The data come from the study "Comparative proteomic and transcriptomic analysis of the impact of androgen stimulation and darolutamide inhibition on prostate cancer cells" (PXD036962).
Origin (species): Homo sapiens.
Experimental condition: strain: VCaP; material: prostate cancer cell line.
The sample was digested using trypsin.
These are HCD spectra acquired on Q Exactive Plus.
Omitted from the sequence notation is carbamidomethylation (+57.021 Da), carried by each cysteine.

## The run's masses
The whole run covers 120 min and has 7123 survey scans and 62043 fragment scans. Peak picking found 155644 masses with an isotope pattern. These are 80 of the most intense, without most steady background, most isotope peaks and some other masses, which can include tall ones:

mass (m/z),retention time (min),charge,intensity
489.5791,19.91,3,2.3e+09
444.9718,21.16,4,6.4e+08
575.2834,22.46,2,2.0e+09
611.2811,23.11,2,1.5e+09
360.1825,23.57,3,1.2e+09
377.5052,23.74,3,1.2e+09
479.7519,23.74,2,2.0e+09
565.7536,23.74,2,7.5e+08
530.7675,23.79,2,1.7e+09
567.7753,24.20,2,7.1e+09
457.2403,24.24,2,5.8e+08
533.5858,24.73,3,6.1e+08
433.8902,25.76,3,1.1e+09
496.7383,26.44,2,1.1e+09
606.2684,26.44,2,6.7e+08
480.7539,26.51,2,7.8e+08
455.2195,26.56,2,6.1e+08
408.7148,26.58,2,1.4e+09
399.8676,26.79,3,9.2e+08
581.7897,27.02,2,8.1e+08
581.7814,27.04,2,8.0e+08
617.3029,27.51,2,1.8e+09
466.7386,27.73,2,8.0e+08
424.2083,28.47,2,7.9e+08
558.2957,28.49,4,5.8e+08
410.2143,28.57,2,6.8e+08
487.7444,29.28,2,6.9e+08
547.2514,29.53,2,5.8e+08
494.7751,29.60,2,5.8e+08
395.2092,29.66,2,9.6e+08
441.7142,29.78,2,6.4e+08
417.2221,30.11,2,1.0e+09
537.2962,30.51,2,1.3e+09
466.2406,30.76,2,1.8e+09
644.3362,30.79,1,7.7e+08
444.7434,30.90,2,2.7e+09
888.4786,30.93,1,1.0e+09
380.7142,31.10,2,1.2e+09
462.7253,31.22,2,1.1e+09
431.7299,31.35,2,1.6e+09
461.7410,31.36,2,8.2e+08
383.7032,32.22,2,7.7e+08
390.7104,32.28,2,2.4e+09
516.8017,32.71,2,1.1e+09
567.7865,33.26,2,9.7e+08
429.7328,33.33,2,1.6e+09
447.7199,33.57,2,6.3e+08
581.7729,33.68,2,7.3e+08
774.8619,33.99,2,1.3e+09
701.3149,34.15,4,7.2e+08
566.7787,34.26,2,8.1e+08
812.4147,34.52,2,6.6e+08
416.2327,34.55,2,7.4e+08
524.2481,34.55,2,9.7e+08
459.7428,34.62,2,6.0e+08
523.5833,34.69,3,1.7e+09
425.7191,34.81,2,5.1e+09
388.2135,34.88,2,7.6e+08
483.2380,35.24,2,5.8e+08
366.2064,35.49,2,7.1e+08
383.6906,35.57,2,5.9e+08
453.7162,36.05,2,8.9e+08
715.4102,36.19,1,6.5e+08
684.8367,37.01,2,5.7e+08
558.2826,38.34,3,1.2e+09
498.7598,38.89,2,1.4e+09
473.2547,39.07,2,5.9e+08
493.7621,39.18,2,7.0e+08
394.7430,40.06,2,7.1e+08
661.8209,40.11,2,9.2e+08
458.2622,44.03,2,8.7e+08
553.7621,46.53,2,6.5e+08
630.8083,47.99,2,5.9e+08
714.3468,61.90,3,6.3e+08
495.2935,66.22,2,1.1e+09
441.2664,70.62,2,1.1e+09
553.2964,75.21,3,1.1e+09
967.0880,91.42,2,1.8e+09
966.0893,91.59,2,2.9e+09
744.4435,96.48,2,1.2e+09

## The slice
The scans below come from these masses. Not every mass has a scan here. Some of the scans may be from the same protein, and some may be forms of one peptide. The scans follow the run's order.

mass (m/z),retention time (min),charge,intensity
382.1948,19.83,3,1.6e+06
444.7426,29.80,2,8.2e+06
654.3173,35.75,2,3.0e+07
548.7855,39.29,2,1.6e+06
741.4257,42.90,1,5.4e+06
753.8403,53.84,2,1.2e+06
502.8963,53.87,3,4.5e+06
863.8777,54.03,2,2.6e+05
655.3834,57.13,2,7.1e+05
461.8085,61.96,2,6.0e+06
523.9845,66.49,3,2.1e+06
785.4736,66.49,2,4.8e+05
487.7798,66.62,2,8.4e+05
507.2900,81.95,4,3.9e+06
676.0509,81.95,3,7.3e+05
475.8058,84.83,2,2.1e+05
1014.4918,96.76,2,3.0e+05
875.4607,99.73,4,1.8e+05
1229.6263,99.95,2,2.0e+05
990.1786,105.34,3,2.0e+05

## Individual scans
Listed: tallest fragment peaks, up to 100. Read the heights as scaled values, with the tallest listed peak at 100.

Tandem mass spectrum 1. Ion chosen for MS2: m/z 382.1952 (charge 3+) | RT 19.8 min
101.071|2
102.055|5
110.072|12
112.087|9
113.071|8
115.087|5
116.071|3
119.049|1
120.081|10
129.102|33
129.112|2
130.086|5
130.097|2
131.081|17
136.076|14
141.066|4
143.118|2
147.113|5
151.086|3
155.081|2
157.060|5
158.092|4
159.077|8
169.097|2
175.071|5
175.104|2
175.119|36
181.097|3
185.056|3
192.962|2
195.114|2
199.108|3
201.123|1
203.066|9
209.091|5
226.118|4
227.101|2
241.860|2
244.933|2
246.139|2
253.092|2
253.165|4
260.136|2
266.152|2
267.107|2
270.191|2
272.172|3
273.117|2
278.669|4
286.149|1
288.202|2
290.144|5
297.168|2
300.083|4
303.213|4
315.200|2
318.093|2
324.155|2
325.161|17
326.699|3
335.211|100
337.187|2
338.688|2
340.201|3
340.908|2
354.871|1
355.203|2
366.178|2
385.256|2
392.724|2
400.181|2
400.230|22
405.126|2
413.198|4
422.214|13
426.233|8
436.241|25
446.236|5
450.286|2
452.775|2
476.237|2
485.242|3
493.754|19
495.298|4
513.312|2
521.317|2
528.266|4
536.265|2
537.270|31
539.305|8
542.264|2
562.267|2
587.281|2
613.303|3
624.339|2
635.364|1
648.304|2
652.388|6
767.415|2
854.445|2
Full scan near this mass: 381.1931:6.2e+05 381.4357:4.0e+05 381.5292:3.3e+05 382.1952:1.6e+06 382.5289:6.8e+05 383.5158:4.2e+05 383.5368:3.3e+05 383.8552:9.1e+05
Fragment assignments: 175.119 [y1 +R]; 400.230 [y3 +PQ]; 278.669 [y4 2+ +R]; 335.211 [y5 2+ +I]; 392.724 [y6 2+ +D]; 436.241 [y7 2+ +S]; 493.754 [y8 2+ +D]; 537.270 [y9 2+ +S]; 159.077 [b2 +AS]; 158.092 [y1-NH3]; 286.149 [y2-NH3]; 539.305 [y4-NH3]; 652.388 [y5-NH3]; 326.699 [y5-NH3 2+]; 767.415 [y6-NH3]; 854.445 [y7-NH3]; 485.242 [y8-NH3 2+]; 528.266 [y9-H2O 2+]; 141.066 [b2-H2O]; 131.081 [a2]; 175.071 [int(SD-CO)]; 185.056 [int(SD-H2O)]; 203.066 [int(SD)]; 226.118 [int(PQ)]; 270.191 [int(IR)]; 300.083 [int(DSD-H2O)]; 318.093 [int(DSD)]; 405.126 [int(SDSD)]; 101.071 [Imm-Q]; 112.087 [Imm-R-NH3]; 129.112 [Imm-R]
Candidate: ASDSDIRPQR, probability 99%
Source protein: Unconventional myosin-IXa (MYO9A, B2RTY4)

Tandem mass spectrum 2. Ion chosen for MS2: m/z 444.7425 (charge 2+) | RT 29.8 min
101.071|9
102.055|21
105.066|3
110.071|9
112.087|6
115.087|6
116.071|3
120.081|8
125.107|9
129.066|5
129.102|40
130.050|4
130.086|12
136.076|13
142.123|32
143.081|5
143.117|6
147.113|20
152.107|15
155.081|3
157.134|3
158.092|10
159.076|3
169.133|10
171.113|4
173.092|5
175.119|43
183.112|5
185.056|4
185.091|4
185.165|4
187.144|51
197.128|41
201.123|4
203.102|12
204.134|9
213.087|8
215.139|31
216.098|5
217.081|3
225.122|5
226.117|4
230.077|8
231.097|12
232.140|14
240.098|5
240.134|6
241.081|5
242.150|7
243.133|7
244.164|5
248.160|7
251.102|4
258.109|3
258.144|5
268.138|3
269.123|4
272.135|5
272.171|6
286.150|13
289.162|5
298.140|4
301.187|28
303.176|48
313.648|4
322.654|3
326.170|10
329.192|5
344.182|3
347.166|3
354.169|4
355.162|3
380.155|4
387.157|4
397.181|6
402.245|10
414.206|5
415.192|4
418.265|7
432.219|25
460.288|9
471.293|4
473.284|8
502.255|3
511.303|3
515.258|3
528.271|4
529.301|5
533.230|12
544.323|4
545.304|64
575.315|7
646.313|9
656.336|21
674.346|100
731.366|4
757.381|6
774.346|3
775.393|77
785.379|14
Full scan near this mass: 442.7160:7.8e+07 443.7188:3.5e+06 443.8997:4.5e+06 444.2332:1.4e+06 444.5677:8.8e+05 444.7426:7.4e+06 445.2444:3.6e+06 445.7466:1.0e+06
Fragment assignments: 175.119 [y1 +R]; 303.176 [y2 +Q]; 432.219 [y3 +E]; 545.304 [y4 +L]; 674.346 [y5 +E]; 775.393 [y6 +T]; 215.139 [b2 +LT]; 344.182 [b3 +E]; 158.092 [y1-NH3]; 286.150 [y2-NH3]; 414.206 [y3-H2O]; 415.192 [y3-NH3]; 528.271 [y4-NH3]; 656.336 [y5-H2O]; 757.381 [y6-H2O]; 197.128 [b2-H2O]; 326.170 [b3-H2O]; 187.144 [a2]; 203.102 [int(TE-CO)]; 213.087 [int(TE-H2O)]; 225.122 [int(EL-H2O)]; 231.097 [int(TE)]; 240.098 [int(EQ-H2O)]; 243.133 [int(EL)]; 258.109 [int(EQ)]; 101.071 [Imm-Q]; 102.055 [Imm-E]; 112.087 [Imm-R-NH3]
Candidate: LTELEQR, probability 99%
Source protein: Ankyrin repeat domain-containing protein 17 (ANKRD17, O75179)

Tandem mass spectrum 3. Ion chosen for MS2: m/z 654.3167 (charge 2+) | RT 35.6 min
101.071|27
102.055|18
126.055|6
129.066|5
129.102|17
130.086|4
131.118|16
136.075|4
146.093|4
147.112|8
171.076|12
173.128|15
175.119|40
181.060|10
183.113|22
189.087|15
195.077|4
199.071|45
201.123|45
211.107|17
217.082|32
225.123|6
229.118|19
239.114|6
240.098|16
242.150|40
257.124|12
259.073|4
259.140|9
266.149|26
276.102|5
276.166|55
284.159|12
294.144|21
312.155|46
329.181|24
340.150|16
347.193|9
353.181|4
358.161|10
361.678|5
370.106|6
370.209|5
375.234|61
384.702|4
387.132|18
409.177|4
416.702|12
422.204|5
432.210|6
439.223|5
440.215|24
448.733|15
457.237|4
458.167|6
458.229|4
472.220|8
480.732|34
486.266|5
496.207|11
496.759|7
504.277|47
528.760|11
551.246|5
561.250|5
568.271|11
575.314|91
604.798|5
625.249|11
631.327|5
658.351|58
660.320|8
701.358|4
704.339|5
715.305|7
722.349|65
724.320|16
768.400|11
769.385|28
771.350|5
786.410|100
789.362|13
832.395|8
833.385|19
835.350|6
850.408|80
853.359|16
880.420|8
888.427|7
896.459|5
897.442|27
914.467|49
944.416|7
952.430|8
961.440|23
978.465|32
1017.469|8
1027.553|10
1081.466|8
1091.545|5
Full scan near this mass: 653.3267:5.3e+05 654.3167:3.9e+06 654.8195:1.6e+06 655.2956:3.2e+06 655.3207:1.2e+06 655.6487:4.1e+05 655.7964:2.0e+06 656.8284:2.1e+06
Fragment assignments: 175.119 [y1 +R]; 276.166 [y2 +T]; 375.234 [y3 +V]; 504.277 [y4 +E]; 575.314 [y5 +A]; 722.349 [y6 +M(ox)]; 361.678 [y6 2+]; 850.408 [y7 +Q]; 978.465 [y8 +Q]; 1091.545 [y9 +L]; 217.082 [b2 +ES]; 458.229 [b4 +LQ]; 259.140 [y2-NH3]; 486.266 [y4-H2O]; 658.351 [y6-CH4SO]; 704.339 [y6-H2O]; 786.410 [y7-CH4SO]; 832.395 [y7-H2O]; 833.385 [y7-NH3]; 416.702 [y7-H2O 2+]; 914.467 [y8-CH4SO]; 961.440 [y8-NH3]; 480.732 [y8-H2O 2+]; 1027.553 [y9-CH4SO]; 199.071 [b2-H2O]; 312.155 [b3-H2O]; 440.215 [b4-H2O]; 568.271 [b5-H2O]; 715.305 [b6-H2O]; 102.055 [a1]; 189.087 [a2]; 173.128 [int(SL-CO)]; 183.113 [int(SL-H2O)]; 201.123 [int(SL)]; 242.150 [int(LQ)]; 257.124 [int(QQ)]; 276.102 [int(QM(ox))]; 329.181 [int(SLQ)]; 370.209 [int(LQQ)]; 457.237 [int(SLQQ)]; 101.071 [Imm-Q]
Candidate: ESLQQM(ox)AEVTR, probability 99%
Source protein: Glucosidase 2 subunit beta (PRKCSH, P14314)
Likely also present: EVEVEVESM(ox)DK, 2+, precursor 655.30. Ions: 147.112 [y1]; 229.118 [b2]; 358.161 [b3]; 409.177 [y3]; 496.207 [y4]; 625.249 [y5]; 724.320 [y6]; 853.359 [y7]; 952.430 [y8]; 1081.466 [y9]

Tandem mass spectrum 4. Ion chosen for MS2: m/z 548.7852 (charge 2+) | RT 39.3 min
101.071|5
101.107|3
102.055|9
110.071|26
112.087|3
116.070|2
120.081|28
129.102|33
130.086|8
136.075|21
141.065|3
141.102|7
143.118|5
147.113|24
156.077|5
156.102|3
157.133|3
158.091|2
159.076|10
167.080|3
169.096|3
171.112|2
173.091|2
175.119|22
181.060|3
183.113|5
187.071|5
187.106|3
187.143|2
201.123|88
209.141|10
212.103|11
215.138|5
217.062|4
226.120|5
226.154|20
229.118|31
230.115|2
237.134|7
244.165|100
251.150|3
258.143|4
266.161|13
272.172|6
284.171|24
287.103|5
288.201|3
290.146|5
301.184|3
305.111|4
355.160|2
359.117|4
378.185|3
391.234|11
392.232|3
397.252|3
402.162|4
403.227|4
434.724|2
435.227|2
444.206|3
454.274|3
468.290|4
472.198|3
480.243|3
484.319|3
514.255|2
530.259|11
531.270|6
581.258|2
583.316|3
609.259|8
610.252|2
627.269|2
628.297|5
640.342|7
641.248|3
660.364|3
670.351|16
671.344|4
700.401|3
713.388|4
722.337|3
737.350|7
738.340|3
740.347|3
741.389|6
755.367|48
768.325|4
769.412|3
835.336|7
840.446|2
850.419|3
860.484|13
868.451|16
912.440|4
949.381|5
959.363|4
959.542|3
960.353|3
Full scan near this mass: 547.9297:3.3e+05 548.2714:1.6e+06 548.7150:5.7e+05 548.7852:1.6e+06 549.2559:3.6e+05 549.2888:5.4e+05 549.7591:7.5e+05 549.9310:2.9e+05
Fragment assignments: 147.113 [y1 +K]; 284.171 [y2 +H]; 397.252 [y3 +I]; 468.290 [y4 +A]; 583.316 [y5 +D]; 640.342 [y6 +G]; 755.367 [y7 +N(deam)]; 378.185 [y7 2+]; 868.451 [y8 +I]; 434.724 [y8 2+]; 229.118 [b2 +DI]; 514.255 [b5 +IN(deam)G]; 129.102 [y1-H2O]; 130.086 [y1-NH3]; 266.161 [y2-H2O]; 737.350 [y7-H2O]; 738.340 [y7-NH3]; 201.123 [a2]; 359.117 [int(N(deam)GDA)]; 101.107 [Imm-K]; 110.071 [Imm-H]; 435.227 [y8 2+ iso1]
Candidate: DIIN(deam)GDAIHK, probability 99%
Source protein: Protein SCAI (SCAI, Q8N9R8)

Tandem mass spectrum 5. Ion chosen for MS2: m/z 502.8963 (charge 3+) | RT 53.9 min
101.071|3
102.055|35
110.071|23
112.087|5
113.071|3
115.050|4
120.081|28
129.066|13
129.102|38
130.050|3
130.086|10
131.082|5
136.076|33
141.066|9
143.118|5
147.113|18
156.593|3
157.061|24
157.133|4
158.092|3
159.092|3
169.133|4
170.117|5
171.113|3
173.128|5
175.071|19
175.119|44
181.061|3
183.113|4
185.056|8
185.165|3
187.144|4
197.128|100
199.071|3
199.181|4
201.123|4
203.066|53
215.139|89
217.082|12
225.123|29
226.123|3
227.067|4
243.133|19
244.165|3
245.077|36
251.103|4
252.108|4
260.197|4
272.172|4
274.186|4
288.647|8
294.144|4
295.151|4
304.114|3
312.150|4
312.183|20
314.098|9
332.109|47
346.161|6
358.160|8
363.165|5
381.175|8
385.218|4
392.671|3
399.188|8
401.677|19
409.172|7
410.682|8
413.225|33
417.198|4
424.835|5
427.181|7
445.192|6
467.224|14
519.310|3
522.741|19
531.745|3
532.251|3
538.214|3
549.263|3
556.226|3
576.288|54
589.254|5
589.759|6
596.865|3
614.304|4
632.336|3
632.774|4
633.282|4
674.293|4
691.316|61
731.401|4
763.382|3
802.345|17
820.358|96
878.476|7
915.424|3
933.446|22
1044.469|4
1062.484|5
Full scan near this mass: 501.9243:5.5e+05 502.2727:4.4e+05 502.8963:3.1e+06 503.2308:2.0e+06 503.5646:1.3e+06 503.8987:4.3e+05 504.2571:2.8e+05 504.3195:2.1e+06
Fragment assignments: 175.119 [y1 +R]; 156.593 [y2 2+ +H]; 413.225 [y3 +T]; 576.288 [y4 +Y]; 288.647 [y4 2+]; 691.316 [y5 +D]; 346.161 [y5 2+]; 820.358 [y6 +E]; 410.682 [y6 2+]; 933.446 [y7 +I]; 467.224 [y7 2+]; 1062.484 [y8 +E]; 531.745 [y8 2+]; 589.254 [y9 2+ +D]; 632.774 [y10 2+ +S]; 243.133 [b2 +EL]; 445.192 [b4 +SD]; 158.092 [y1-NH3]; 295.151 [y2-NH3]; 674.293 [y5-NH3]; 802.345 [y6-H2O]; 401.677 [y6-H2O 2+]; 915.424 [y7-H2O]; 1044.469 [y8-H2O]; 522.741 [y8-H2O 2+]; 225.123 [b2-H2O]; 427.181 [b4-H2O]; 556.226 [b5-H2O]; 102.055 [a1]; 215.139 [a2]; 417.198 [a4]; 173.128 [int(LS-CO)]; 175.071 [int(SD-CO)]; 183.113 [int(LS-H2O)]; 185.056 [int(SD-H2O)]; 201.123 [int(LS)]; 203.066 [int(SD)]; 217.082 [int(DE-CO)]; 227.067 [int(DE-H2O)]; 245.077 [int(DE)]; 314.098 [int(SDE-H2O)]; 332.109 [int(SDE)]; 358.160 [int(DEI)]; 110.071 [Imm-H]; 112.087 [Imm-R-NH3]; 136.076 [Imm-Y]; 532.251 [y8 2+ iso1]; 589.759 [y9 2+ iso1]; 633.282 [y10 2+ iso1]
Candidate: ELSDEIEDYTHR, probability 99%
Source protein: Protein SCAI (SCAI, Q8N9R8)

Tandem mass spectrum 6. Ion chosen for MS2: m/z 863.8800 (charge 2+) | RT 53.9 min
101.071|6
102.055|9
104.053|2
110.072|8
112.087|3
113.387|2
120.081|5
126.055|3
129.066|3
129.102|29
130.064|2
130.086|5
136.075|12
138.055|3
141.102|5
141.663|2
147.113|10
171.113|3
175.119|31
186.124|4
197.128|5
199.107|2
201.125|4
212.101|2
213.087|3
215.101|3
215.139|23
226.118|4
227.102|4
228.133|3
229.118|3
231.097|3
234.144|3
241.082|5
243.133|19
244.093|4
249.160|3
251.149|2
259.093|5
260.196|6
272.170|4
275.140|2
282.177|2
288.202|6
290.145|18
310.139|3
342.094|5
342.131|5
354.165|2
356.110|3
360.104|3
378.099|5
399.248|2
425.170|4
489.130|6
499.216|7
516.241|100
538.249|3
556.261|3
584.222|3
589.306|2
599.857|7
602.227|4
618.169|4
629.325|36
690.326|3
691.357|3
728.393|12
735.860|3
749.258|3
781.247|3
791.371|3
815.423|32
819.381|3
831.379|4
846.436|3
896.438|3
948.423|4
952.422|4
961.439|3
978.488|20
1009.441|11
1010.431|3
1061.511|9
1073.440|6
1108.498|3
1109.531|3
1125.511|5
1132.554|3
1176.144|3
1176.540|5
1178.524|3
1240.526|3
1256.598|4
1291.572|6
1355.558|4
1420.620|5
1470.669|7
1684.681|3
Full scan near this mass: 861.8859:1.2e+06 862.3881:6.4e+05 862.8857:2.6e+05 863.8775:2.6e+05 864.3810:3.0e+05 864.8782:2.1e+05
Fragment assignments: 175.119 [y1 +R]; 290.145 [y2 +D]; 516.241 [y4 +PE]; 629.325 [y5 +L]; 728.393 [y6 +V]; 815.423 [y7 +S]; 978.488 [y8 +Y]; 1125.511 [y9 +M(ox)]; 243.133 [b2 +LE]; 602.227 [b5 +EDD]; 749.258 [b6 +M(ox)]; 499.216 [y4-NH3]; 1108.498 [y9-NH3]; 1291.572 [y11-CH4SO]; 1420.620 [y12-CH4SO]; 354.165 [b3-H2O]; 584.222 [b5-H2O]; 215.139 [a2]; 199.107 [int(PE-CO)]; 227.102 [int(PE)]; 231.097 [int(EE-CO)]; 241.082 [int(EE-H2O)]; 259.093 [int(EE)]; 342.094 [int(EDD-H2O)]; 342.131 [int(PED)]; 360.104 [int(EDD)]; 378.099 [int(DDM(ox))]; 102.055 [Imm-E]; 104.053 [Imm-M]; 112.087 [Imm-R-NH3]; 136.075 [Imm-Y]
Candidate: LEEDDM(ox)YSVLPEDR, probability 99%
Source protein: ATP-binding cassette sub-family C member 4 (ABCC4, O15439)

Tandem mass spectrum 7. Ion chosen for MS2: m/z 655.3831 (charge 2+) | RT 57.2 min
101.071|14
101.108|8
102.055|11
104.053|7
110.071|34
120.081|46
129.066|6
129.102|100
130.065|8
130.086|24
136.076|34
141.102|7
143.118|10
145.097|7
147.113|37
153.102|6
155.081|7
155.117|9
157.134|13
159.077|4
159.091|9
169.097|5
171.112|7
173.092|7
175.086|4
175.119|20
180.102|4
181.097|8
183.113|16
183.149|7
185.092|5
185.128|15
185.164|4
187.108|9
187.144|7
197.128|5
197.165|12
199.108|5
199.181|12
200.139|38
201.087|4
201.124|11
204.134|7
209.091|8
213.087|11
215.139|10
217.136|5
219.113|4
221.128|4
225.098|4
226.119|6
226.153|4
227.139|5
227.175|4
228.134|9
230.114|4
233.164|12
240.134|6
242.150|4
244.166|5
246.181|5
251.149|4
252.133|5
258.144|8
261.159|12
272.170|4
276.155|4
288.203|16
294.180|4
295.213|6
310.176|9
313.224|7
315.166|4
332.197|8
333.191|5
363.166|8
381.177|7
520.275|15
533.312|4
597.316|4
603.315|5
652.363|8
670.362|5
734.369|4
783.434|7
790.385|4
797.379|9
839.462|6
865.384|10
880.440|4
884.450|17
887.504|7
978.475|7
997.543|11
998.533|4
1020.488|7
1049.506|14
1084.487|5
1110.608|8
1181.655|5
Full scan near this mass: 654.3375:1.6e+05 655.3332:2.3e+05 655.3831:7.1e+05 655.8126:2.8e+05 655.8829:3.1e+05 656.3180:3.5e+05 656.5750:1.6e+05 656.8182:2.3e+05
Fragment assignments: 147.113 [y1 +K]; 310.176 [y2 +Y]; 652.363 [y5 +TQL]; 884.450 [y7 +TM]; 997.543 [y8 +L]; 1110.608 [y9 +I]; 1181.655 [y10 +A]; 200.139 [b2 +KA]; 313.224 [b3 +I]; 887.504 [b8]; 129.102 [y1-H2O]; 130.086 [y1-NH3]; 183.113 [b2-NH3]; 295.213 [b3-H2O]; 101.108 [a1]; 101.071 [Imm-Q]; 104.053 [Imm-M]; 136.076 [Imm-Y]
Candidate: KAILTMTQLYK, probability 99%
Source protein: Symplekin (SYMPK, Q92797)

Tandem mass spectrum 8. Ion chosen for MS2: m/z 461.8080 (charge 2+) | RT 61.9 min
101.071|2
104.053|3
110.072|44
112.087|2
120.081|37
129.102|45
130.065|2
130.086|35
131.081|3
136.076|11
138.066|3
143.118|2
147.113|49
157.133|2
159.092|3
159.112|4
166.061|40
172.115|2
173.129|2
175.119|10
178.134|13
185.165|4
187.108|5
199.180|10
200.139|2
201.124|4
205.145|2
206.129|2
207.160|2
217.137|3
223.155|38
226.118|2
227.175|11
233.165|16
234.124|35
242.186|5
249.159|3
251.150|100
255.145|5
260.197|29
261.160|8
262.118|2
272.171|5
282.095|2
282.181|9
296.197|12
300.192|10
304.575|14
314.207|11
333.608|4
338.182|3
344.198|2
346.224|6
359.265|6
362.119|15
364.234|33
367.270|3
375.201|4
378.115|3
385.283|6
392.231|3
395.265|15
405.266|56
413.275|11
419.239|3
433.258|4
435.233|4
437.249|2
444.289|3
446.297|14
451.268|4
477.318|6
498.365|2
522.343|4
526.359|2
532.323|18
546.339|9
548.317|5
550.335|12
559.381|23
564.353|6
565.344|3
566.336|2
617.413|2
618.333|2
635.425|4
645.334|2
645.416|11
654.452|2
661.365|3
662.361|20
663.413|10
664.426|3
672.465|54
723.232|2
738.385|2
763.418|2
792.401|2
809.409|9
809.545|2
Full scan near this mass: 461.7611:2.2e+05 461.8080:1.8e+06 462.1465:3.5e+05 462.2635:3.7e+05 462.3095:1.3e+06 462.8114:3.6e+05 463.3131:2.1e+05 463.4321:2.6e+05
Fragment assignments: 147.113 [y1 +K]; 260.197 [y2 +L]; 359.265 [y3 +V]; 446.297 [y4 +S]; 559.381 [y5 +L]; 672.465 [y6 +L]; 405.266 [y7 2+ +H]; 251.150 [b2 +LH]; 364.234 [b3 +L]; 477.318 [b4 +L]; 564.353 [b5 +S]; 663.413 [b6 +V]; 129.102 [y1-H2O]; 130.086 [y1-NH3]; 242.186 [y2-H2O]; 654.452 [y6-H2O]; 346.224 [b3-H2O]; 546.339 [b5-H2O]; 223.155 [a2]; 635.425 [a6]; 159.112 [int(SV-CO)]; 173.129 [int(LS-CO)]; 187.108 [int(SV)]; 199.180 [int(LL-CO)]; 201.124 [int(LS)]; 227.175 [int(LL)]; 282.181 [int(LSV-H2O)]; 296.197 [int(LLS-H2O)]; 300.192 [int(LSV)]; 314.207 [int(LLS)]; 413.275 [int(LLSV)]; 451.268 [int(HLLS)]; 110.072 [Imm-H]
Candidate: LHLLSVLK, probability 99%
Source protein: Symplekin (SYMPK, Q92797)
Likely also present: IFNLYPR, 2+, precursor 461.76. Ions: 175.119 [y1]; 261.160 [b2]; 272.171 [y2]; 375.201 [b3]; 435.233 [y3]; 548.317 [y4]; 662.361 [y5]

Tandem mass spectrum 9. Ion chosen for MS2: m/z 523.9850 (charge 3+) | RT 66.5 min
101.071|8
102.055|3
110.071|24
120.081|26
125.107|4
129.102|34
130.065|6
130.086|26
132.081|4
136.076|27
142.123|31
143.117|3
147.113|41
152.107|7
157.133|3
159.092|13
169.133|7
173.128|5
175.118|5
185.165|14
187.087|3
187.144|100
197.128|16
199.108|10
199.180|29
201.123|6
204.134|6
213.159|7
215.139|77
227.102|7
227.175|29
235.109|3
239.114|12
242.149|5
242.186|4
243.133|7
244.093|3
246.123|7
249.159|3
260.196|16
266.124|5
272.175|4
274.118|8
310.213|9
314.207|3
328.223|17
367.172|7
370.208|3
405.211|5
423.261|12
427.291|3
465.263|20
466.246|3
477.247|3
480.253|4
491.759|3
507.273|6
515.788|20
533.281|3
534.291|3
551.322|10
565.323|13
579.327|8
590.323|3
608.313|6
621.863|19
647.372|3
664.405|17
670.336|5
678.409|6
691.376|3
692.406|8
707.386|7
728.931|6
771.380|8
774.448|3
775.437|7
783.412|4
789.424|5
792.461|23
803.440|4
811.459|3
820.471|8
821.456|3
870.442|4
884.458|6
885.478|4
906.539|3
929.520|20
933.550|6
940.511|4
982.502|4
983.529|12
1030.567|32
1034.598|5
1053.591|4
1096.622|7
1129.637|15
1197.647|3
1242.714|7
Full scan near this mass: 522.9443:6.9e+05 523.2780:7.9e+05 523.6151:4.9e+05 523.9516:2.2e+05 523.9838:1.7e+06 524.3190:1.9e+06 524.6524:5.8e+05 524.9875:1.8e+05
Fragment assignments: 147.113 [y1 +K]; 260.196 [y2 +L]; 423.261 [y3 +Y]; 551.322 [y4 +Q]; 664.405 [y5 +L]; 792.461 [y6 +Q]; 929.520 [y7 +H]; 465.263 [y7 2+]; 1030.567 [y8 +T]; 515.788 [y8 2+]; 1129.637 [y9 +V]; 565.323 [y9 2+]; 1242.714 [y10 +L]; 621.863 [y10 2+]; 678.409 [y11 2+ +I]; 728.931 [y12 2+ +T]; 215.139 [b2 +IT]; 328.223 [b3 +I]; 906.539 [b8]; 129.102 [y1-H2O]; 130.086 [y1-NH3]; 242.186 [y2-H2O]; 534.291 [y4-NH3]; 647.372 [y5-NH3]; 775.437 [y6-NH3]; 507.273 [y8-NH3 2+]; 197.128 [b2-H2O]; 310.213 [b3-H2O]; 187.144 [a2]; 173.128 [int(VT-CO)]; 185.165 [int(LV-CO)]; 199.180 [int(IL-CO)]; 201.123 [int(VT)]; 213.159 [int(LV)]; 227.175 [int(IL)]; 239.114 [int(TH)]; 242.149 [int(QL)]; 266.124 [int(HQ)]; 314.207 [int(LVT)]; 367.172 [int(THQ)]; 370.208 [int(QLQ)]; 405.211 [int(LQY)]; 427.291 [int(TILV)]; 480.253 [int(THQL)]; 101.071 [Imm-Q]; 110.071 [Imm-H]; 136.076 [Imm-Y]
Candidate: ITILVTHQLQYLK, probability 99%
Source protein: ATP-binding cassette sub-family C member 4 (ABCC4, O15439)

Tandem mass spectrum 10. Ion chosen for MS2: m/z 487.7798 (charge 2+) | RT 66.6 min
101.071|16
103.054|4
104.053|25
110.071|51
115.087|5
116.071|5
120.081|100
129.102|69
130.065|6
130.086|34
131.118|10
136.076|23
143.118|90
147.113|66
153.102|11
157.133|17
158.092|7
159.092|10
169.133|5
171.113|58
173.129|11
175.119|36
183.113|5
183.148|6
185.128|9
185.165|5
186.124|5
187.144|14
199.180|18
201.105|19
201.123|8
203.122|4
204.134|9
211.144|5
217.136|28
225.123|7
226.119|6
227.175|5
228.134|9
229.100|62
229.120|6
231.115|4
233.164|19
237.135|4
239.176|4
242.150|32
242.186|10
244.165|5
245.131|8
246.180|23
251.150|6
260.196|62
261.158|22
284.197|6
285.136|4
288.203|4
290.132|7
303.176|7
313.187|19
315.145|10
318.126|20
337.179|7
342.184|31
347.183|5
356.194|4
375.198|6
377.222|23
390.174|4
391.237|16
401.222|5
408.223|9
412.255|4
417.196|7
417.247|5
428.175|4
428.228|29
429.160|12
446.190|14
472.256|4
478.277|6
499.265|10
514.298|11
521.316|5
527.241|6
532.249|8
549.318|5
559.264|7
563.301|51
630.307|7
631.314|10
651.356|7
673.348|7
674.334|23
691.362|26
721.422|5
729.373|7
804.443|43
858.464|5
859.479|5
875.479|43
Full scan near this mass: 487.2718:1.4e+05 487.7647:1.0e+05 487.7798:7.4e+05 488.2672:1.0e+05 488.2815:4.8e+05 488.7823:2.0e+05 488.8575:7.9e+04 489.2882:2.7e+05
Fragment assignments: 147.113 [y1 +K]; 246.180 [y2 +V]; 377.222 [y3 +M]; 563.301 [y4 +W]; 691.362 [y5 +Q]; 804.443 [y6 +L]; 875.479 [y7 +A]; 171.113 [b2 +VA]; 284.197 [b3 +L]; 412.255 [b4 +Q]; 729.373 [b6 +WM]; 129.102 [y1-H2O]; 130.086 [y1-NH3]; 674.334 [y5-NH3]; 858.464 [y7-NH3]; 153.102 [b2-H2O]; 143.118 [a2]; 313.187 [int(ALQ)]; 417.196 [int(WMV)]; 428.228 [int(LQW)]; 499.265 [int(ALQW)]; 101.071 [Imm-Q]; 104.053 [Imm-M]; 159.092 [Imm-W]
Candidate: VALQWMVK, probability 99%
Source protein: Symplekin (SYMPK, Q92797)

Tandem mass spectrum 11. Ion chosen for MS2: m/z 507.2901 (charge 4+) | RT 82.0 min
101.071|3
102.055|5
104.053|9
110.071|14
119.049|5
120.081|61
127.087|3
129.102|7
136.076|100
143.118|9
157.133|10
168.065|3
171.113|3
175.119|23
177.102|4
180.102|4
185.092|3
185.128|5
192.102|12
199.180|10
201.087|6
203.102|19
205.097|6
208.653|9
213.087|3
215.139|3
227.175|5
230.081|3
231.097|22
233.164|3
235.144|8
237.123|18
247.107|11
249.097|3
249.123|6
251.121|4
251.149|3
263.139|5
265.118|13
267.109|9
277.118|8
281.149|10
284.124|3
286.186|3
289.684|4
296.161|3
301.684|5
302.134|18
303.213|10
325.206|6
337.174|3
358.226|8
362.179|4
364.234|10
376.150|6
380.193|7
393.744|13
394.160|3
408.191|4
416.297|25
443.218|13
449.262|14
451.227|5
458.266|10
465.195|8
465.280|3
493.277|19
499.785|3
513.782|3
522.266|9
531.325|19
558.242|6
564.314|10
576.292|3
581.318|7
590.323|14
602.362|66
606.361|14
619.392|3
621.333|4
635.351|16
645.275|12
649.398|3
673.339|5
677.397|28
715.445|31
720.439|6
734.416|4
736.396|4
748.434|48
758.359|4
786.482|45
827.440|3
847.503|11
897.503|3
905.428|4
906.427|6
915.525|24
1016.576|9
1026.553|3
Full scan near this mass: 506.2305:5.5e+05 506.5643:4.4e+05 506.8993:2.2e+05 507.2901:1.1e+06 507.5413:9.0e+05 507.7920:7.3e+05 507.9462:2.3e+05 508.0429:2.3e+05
Fragment assignments: 175.119 [y1 +R]; 303.213 [y2 +K]; 416.297 [y3 +I]; 208.653 [y3 2+]; 531.325 [y4 +D]; 602.362 [y5 +A]; 301.684 [y5 2+]; 715.445 [y6 +I]; 358.226 [y6 2+]; 786.482 [y7 +A]; 393.744 [y7 2+]; 915.525 [y8 +E]; 458.266 [y8 2+]; 1016.576 [y9 +T]; 590.323 [y10 2+ +Y]; 227.175 [b2 +LI]; 364.234 [b3 +H]; 493.277 [b4 +E]; 606.361 [b5 +L]; 677.397 [b6 +A]; 748.434 [b7 +A]; 847.503 [b8 +V]; 286.186 [y2-NH3]; 449.262 [y8-H2O 2+]; 499.785 [y9-H2O 2+]; 581.318 [y10-H2O 2+]; 199.180 [a2]; 465.280 [a4]; 649.398 [a6]; 720.439 [a7]; 143.118 [int(AV-CO)]; 157.133 [int(LA-CO)]; 171.113 [int(AV)]; 185.128 [int(LA)]; 201.087 [int(EA)]; 203.102 [int(TE-CO)]; 213.087 [int(TE-H2O)]; 231.097 [int(TE)]; 235.144 [int(VY-CO)]; 237.123 [int(YT-CO)]; 247.107 [int(YT-H2O)]; 249.097 [int(HE-H2O)]; 251.149 [int(IH)]; 263.139 [int(VY)]; 265.118 [int(YT)]; 267.109 [int(HE)]; 284.124 [int(TEA-H2O)]; 302.134 [int(TEA)]; 362.179 [int(IHE-H2O)]; 376.150 [int(YTE-H2O)]; 380.193 [int(IHE)]; 394.160 [int(YTE)]; 451.227 [int(HELA)]; 465.195 [int(YTEA)]; 102.055 [Imm-E]; 110.071 [Imm-H]; 136.076 [Imm-Y]
Candidate: LIHELAAVYTEAIADIKR, probability 99%
Source protein: Symplekin (SYMPK, Q92797)

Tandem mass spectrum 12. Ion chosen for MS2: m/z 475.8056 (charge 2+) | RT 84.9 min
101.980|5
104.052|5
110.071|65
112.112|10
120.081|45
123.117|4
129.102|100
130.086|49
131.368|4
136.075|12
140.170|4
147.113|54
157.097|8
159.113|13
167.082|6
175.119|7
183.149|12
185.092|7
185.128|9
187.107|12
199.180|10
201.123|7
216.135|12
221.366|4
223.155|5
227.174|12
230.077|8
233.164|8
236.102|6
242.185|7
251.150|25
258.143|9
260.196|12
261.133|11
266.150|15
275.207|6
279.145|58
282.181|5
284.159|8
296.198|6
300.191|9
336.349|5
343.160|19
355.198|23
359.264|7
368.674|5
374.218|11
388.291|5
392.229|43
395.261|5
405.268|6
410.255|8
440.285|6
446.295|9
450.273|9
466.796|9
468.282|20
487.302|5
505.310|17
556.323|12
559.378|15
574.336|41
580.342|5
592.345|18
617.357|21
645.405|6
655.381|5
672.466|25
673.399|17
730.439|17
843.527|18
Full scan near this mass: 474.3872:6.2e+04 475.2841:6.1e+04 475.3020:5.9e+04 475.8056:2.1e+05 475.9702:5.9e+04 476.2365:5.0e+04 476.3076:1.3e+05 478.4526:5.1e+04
Compared with scan 8, this peptide measures about 28.00 Da heavier. The peaks in common include that scan's y1, y2, y3, y4, y5, y6 and y7 2+. Moved by the same mass: that scan's b2 to 279.145, b3 to 392.229, b4 to 505.310, b5 to 592.345.
Fragment assignments: 147.113 [y1 +K]; 260.196 [y2 +L]; 359.264 [y3 +V]; 446.295 [y4 +S]; 559.378 [y5 +L]; 672.466 [y6 +L]; 405.268 [y7 2+ +H]; 279.145 [b2 +(fo)-LH]; 392.229 [b3 +L]; 505.310 [b4 +L]; 592.345 [b5 +S]; 129.102 [y1-H2O]; 130.086 [y1-NH3]; 242.185 [y2-H2O]; 261.133 [b2-H2O]; 374.218 [b3-H2O]; 487.302 [b4-H2O]; 574.336 [b5-H2O]; 673.399 [b6-H2O]; 251.150 [a2]; 466.796 [prec-H2O 2+]; 159.113 [int(SV-CO)]; 187.107 [int(SV)]; 199.180 [int(LL-CO)]; 201.123 [int(LS)]; 227.174 [int(LL)]; 282.181 [int(LSV-H2O)]; 300.191 [int(LSV)]; 110.071 [Imm-H]
Candidate: (fo)-LHLLSVLK, probability 90%
Source protein: Symplekin (SYMPK, Q92797)

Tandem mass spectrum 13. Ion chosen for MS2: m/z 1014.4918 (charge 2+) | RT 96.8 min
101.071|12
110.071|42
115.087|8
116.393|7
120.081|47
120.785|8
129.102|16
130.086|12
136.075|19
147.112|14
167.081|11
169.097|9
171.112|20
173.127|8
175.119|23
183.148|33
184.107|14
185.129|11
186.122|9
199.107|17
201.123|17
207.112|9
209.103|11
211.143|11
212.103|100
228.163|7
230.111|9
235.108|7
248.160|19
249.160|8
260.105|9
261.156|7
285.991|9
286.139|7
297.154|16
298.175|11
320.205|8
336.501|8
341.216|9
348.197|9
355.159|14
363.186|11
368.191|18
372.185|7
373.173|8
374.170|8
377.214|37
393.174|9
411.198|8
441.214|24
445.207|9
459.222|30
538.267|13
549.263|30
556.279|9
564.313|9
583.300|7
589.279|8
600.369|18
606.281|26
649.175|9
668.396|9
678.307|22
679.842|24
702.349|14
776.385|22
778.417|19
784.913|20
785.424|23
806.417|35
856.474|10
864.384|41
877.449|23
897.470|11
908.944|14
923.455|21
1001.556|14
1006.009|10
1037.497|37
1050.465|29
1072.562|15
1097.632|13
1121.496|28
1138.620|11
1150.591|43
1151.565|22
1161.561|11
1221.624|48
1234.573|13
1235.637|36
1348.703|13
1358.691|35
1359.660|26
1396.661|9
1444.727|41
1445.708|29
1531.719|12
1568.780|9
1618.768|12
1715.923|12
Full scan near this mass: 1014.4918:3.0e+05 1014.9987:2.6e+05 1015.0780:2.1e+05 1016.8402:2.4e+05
Fragment assignments: 147.112 [y1 +K]; 248.160 [y2 +T]; 363.186 [y3 +D]; 549.263 [y4 +W]; 678.307 [y5 +E]; 864.384 [y6 +W]; 1050.465 [y7 +W]; 1121.496 [y8 +A]; 1234.573 [y9 +L]; 1444.727 [y11 +PL]; 1618.768 [y13 +SS]; 908.944 [y15 2+ +PT]; 212.103 [b2 +PN]; 129.102 [y1-H2O]; 130.086 [y1-NH3]; 393.174 [b4-NH3]; 776.385 [b8-H2O]; 184.107 [a2]; 286.139 [int(PTS)]; 298.175 [int(SPL)]; 373.173 [int(PTSS)]
Candidate: PNPTSSPLLAWWEWDTK, probability 98%
Source protein: Lysine-specific demethylase 5C (KDM5C, P41229)

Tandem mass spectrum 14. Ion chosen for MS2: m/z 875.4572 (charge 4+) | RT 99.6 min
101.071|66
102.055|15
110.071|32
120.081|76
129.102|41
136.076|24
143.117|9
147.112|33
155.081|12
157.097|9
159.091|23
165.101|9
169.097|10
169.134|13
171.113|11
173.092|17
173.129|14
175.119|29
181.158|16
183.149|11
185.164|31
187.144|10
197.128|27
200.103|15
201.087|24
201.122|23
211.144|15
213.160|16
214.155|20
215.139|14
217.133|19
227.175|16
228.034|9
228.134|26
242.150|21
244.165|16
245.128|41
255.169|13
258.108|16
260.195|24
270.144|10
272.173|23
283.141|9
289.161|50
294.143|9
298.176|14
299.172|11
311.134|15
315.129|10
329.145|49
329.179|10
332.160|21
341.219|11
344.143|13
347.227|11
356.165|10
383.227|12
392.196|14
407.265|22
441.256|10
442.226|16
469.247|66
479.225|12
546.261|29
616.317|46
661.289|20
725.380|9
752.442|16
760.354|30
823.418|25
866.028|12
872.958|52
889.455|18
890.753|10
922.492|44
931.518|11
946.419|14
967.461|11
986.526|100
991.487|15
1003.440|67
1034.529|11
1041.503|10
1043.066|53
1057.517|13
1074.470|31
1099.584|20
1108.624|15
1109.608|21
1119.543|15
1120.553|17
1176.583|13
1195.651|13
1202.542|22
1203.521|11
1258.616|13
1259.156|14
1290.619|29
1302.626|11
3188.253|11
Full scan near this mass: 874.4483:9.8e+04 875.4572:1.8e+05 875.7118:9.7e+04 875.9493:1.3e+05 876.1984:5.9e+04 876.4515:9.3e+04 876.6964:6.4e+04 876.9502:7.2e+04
Fragment assignments: 175.119 [y1 +R]; 289.161 [y2 +N]; 546.261 [y5 +AAD]; 661.289 [y6 +D]; 760.354 [y7 +V]; 946.419 [y9 +AD]; 1003.440 [y10 +G]; 1074.470 [y11 +A]; 1202.542 [y12 +Q]; 823.418 [b16 2+]; 872.958 [b17 2+ +V]; 922.492 [b18 2+ +V]; 986.526 [b19 2+ +Q]; 1043.066 [b20 2+ +L]; 169.097 [b2-NH3]; 283.141 [b3-NH3]; 272.173 [a3]; 200.103 [int(AGA)]; 258.108 [int(DAA)]; 299.172 [int(VQA)]; 315.129 [int(AGAD)]; 341.219 [int(VQL)]; 442.226 [int(DVVQ)]; 101.071 [Imm-Q]; 110.071 [Imm-H]; 159.091 [Imm-W]
Candidate: KGNTPLWLAANGGHLDVVQLLVQAGADVDAADNR, probability 90%
Source protein: Ankyrin repeat domain-containing protein 17 (ANKRD17, O75179)

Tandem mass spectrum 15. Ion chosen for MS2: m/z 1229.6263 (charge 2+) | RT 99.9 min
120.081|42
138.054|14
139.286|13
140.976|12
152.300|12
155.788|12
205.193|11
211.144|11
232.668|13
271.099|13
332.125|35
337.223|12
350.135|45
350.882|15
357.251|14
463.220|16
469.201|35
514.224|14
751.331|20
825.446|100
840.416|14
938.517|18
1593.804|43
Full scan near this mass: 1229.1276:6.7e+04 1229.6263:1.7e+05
Fragment assignments: 357.251 [y3 +PLK]; 825.446 [y7]; 938.517 [y8 +I]; 350.135 [b3 +DSF]; 463.220 [b4 +I]; 751.331 [b7 +SNS]; 332.125 [b3-H2O]; 211.144 [int(LP)]; 469.201 [int(PQQD)]; 120.081 [Imm-F]
Candidate: DSFISNSLPTFFYIPQQDPLK selected as M+1, probability 90%
Source protein: Unconventional myosin-IXa (MYO9A, B2RTY4)

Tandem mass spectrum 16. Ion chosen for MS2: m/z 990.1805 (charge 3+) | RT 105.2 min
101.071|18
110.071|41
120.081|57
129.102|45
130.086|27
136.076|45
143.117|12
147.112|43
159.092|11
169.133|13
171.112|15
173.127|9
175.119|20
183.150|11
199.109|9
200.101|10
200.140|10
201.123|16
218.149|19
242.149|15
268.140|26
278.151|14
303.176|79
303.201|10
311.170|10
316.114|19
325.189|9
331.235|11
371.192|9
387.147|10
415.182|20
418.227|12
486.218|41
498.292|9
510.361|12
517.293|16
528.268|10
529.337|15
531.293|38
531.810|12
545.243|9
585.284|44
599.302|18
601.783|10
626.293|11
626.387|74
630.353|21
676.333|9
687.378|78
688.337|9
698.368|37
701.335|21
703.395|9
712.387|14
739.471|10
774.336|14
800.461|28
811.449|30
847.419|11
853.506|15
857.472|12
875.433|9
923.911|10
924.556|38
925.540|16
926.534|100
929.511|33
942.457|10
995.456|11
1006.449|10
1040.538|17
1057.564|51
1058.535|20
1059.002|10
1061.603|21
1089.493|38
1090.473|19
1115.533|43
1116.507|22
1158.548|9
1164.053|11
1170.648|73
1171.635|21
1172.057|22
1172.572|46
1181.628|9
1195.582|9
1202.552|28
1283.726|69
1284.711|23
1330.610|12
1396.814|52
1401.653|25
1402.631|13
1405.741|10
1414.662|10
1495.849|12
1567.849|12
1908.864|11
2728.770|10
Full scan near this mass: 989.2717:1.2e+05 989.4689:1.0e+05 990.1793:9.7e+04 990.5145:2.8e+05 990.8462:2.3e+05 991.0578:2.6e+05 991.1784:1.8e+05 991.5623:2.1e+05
Fragment assignments: 147.112 [y1 +K]; 218.149 [y2 +A]; 331.235 [y3 +L]; 529.337 [y5 +PT]; 626.387 [y6 +P]; 739.471 [y7 +L]; 853.506 [y8 +N]; 924.556 [y9 +A]; 1061.603 [y10 +H]; 1567.849 [y14]; 268.140 [b2 +(pyro)-QR]; 774.336 [b6]; 1089.493 [b9 +SEV]; 545.243 [b9 2+]; 1202.552 [b10 +I]; 601.783 [b10 2+]; 1330.610 [b11 +Q]; 1401.653 [b12 +A]; 701.335 [b12 2+]; 1115.533 [b19 2+]; 1172.057 [b20 2+ +L]; 129.102 [y1-H2O]; 130.086 [y1-NH3]; 200.140 [y2-H2O]; 201.123 [y2-NH3]; 325.189 [int(NLP)]; 101.071 [Imm-Q]; 110.071 [Imm-H]; 120.081 [Imm-F]; 136.076 [Imm-Y]
Candidate: (pyro)-QRPMFMSEVIQAYETLHANLPPTLAK, probability 90%
Source protein: Symplekin (SYMPK, Q92797)

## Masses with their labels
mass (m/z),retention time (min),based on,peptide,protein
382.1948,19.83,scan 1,ASDSDIRPQR,MYO9A
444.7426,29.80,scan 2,LTELEQR,ANKRD17
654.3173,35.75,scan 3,ESLQQM(ox)AEVTR,PRKCSH
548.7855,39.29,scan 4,DIIN(deam)GDAIHK,SCAI
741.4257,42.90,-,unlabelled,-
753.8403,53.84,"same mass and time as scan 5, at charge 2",ELSDEIEDYTHR,SCAI
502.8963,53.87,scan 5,ELSDEIEDYTHR,SCAI
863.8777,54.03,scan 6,LEEDDM(ox)YSVLPEDR,ABCC4
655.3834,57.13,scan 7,KAILTMTQLYK,SYMPK
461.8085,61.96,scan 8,LHLLSVLK,SYMPK
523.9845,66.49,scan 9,ITILVTHQLQYLK,ABCC4
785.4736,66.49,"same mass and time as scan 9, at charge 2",ITILVTHQLQYLK,ABCC4
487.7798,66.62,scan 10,VALQWMVK,SYMPK
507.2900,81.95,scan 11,LIHELAAVYTEAIADIKR,SYMPK
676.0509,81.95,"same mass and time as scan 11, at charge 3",LIHELAAVYTEAIADIKR,SYMPK
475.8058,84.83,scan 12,(fo)-LHLLSVLK,SYMPK
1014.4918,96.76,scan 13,PNPTSSPLLAWWEWDTK,KDM5C
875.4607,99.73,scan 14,KGNTPLWLAANGGHLDVVQLLVQAGADVDAADNR,ANKRD17
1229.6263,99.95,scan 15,DSFISNSLPTFFYIPQQDPLK selected as M+1,MYO9A
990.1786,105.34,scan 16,(pyro)-QRPMFMSEVIQAYETLHANLPPTLAK,SYMPK

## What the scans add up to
- Scans 1 and 15: 2 peptides of Unconventional myosin-IXa (MYO9A, B2RTY4). These scans cover residues 1410-1430 and 1746-1755 of its 2548 residues.
- Scans 2 and 14: 2 peptides of Ankyrin repeat domain-containing protein 17 (ANKRD17, O75179). These scans cover residues 815-821 and 1352-1385 of its 2603 residues.
- Scans 4 and 5: 2 peptides of Protein SCAI (SCAI, Q8N9R8). These scans cover residues 204-215 and 396-405 of its 606 residues.
- Scans 6 and 9: 2 peptides of ATP-binding cassette sub-family C member 4 (ABCC4, O15439). These scans cover residues 39-52 and 586-598 of its 1325 residues.
- Scans 7, 8, 10, 11, 12 and 16: 5 peptides of Symplekin (SYMPK, Q92797). These scans cover residues 128-146, 266-291, 303-310 and 804-821 of its 1274 residues.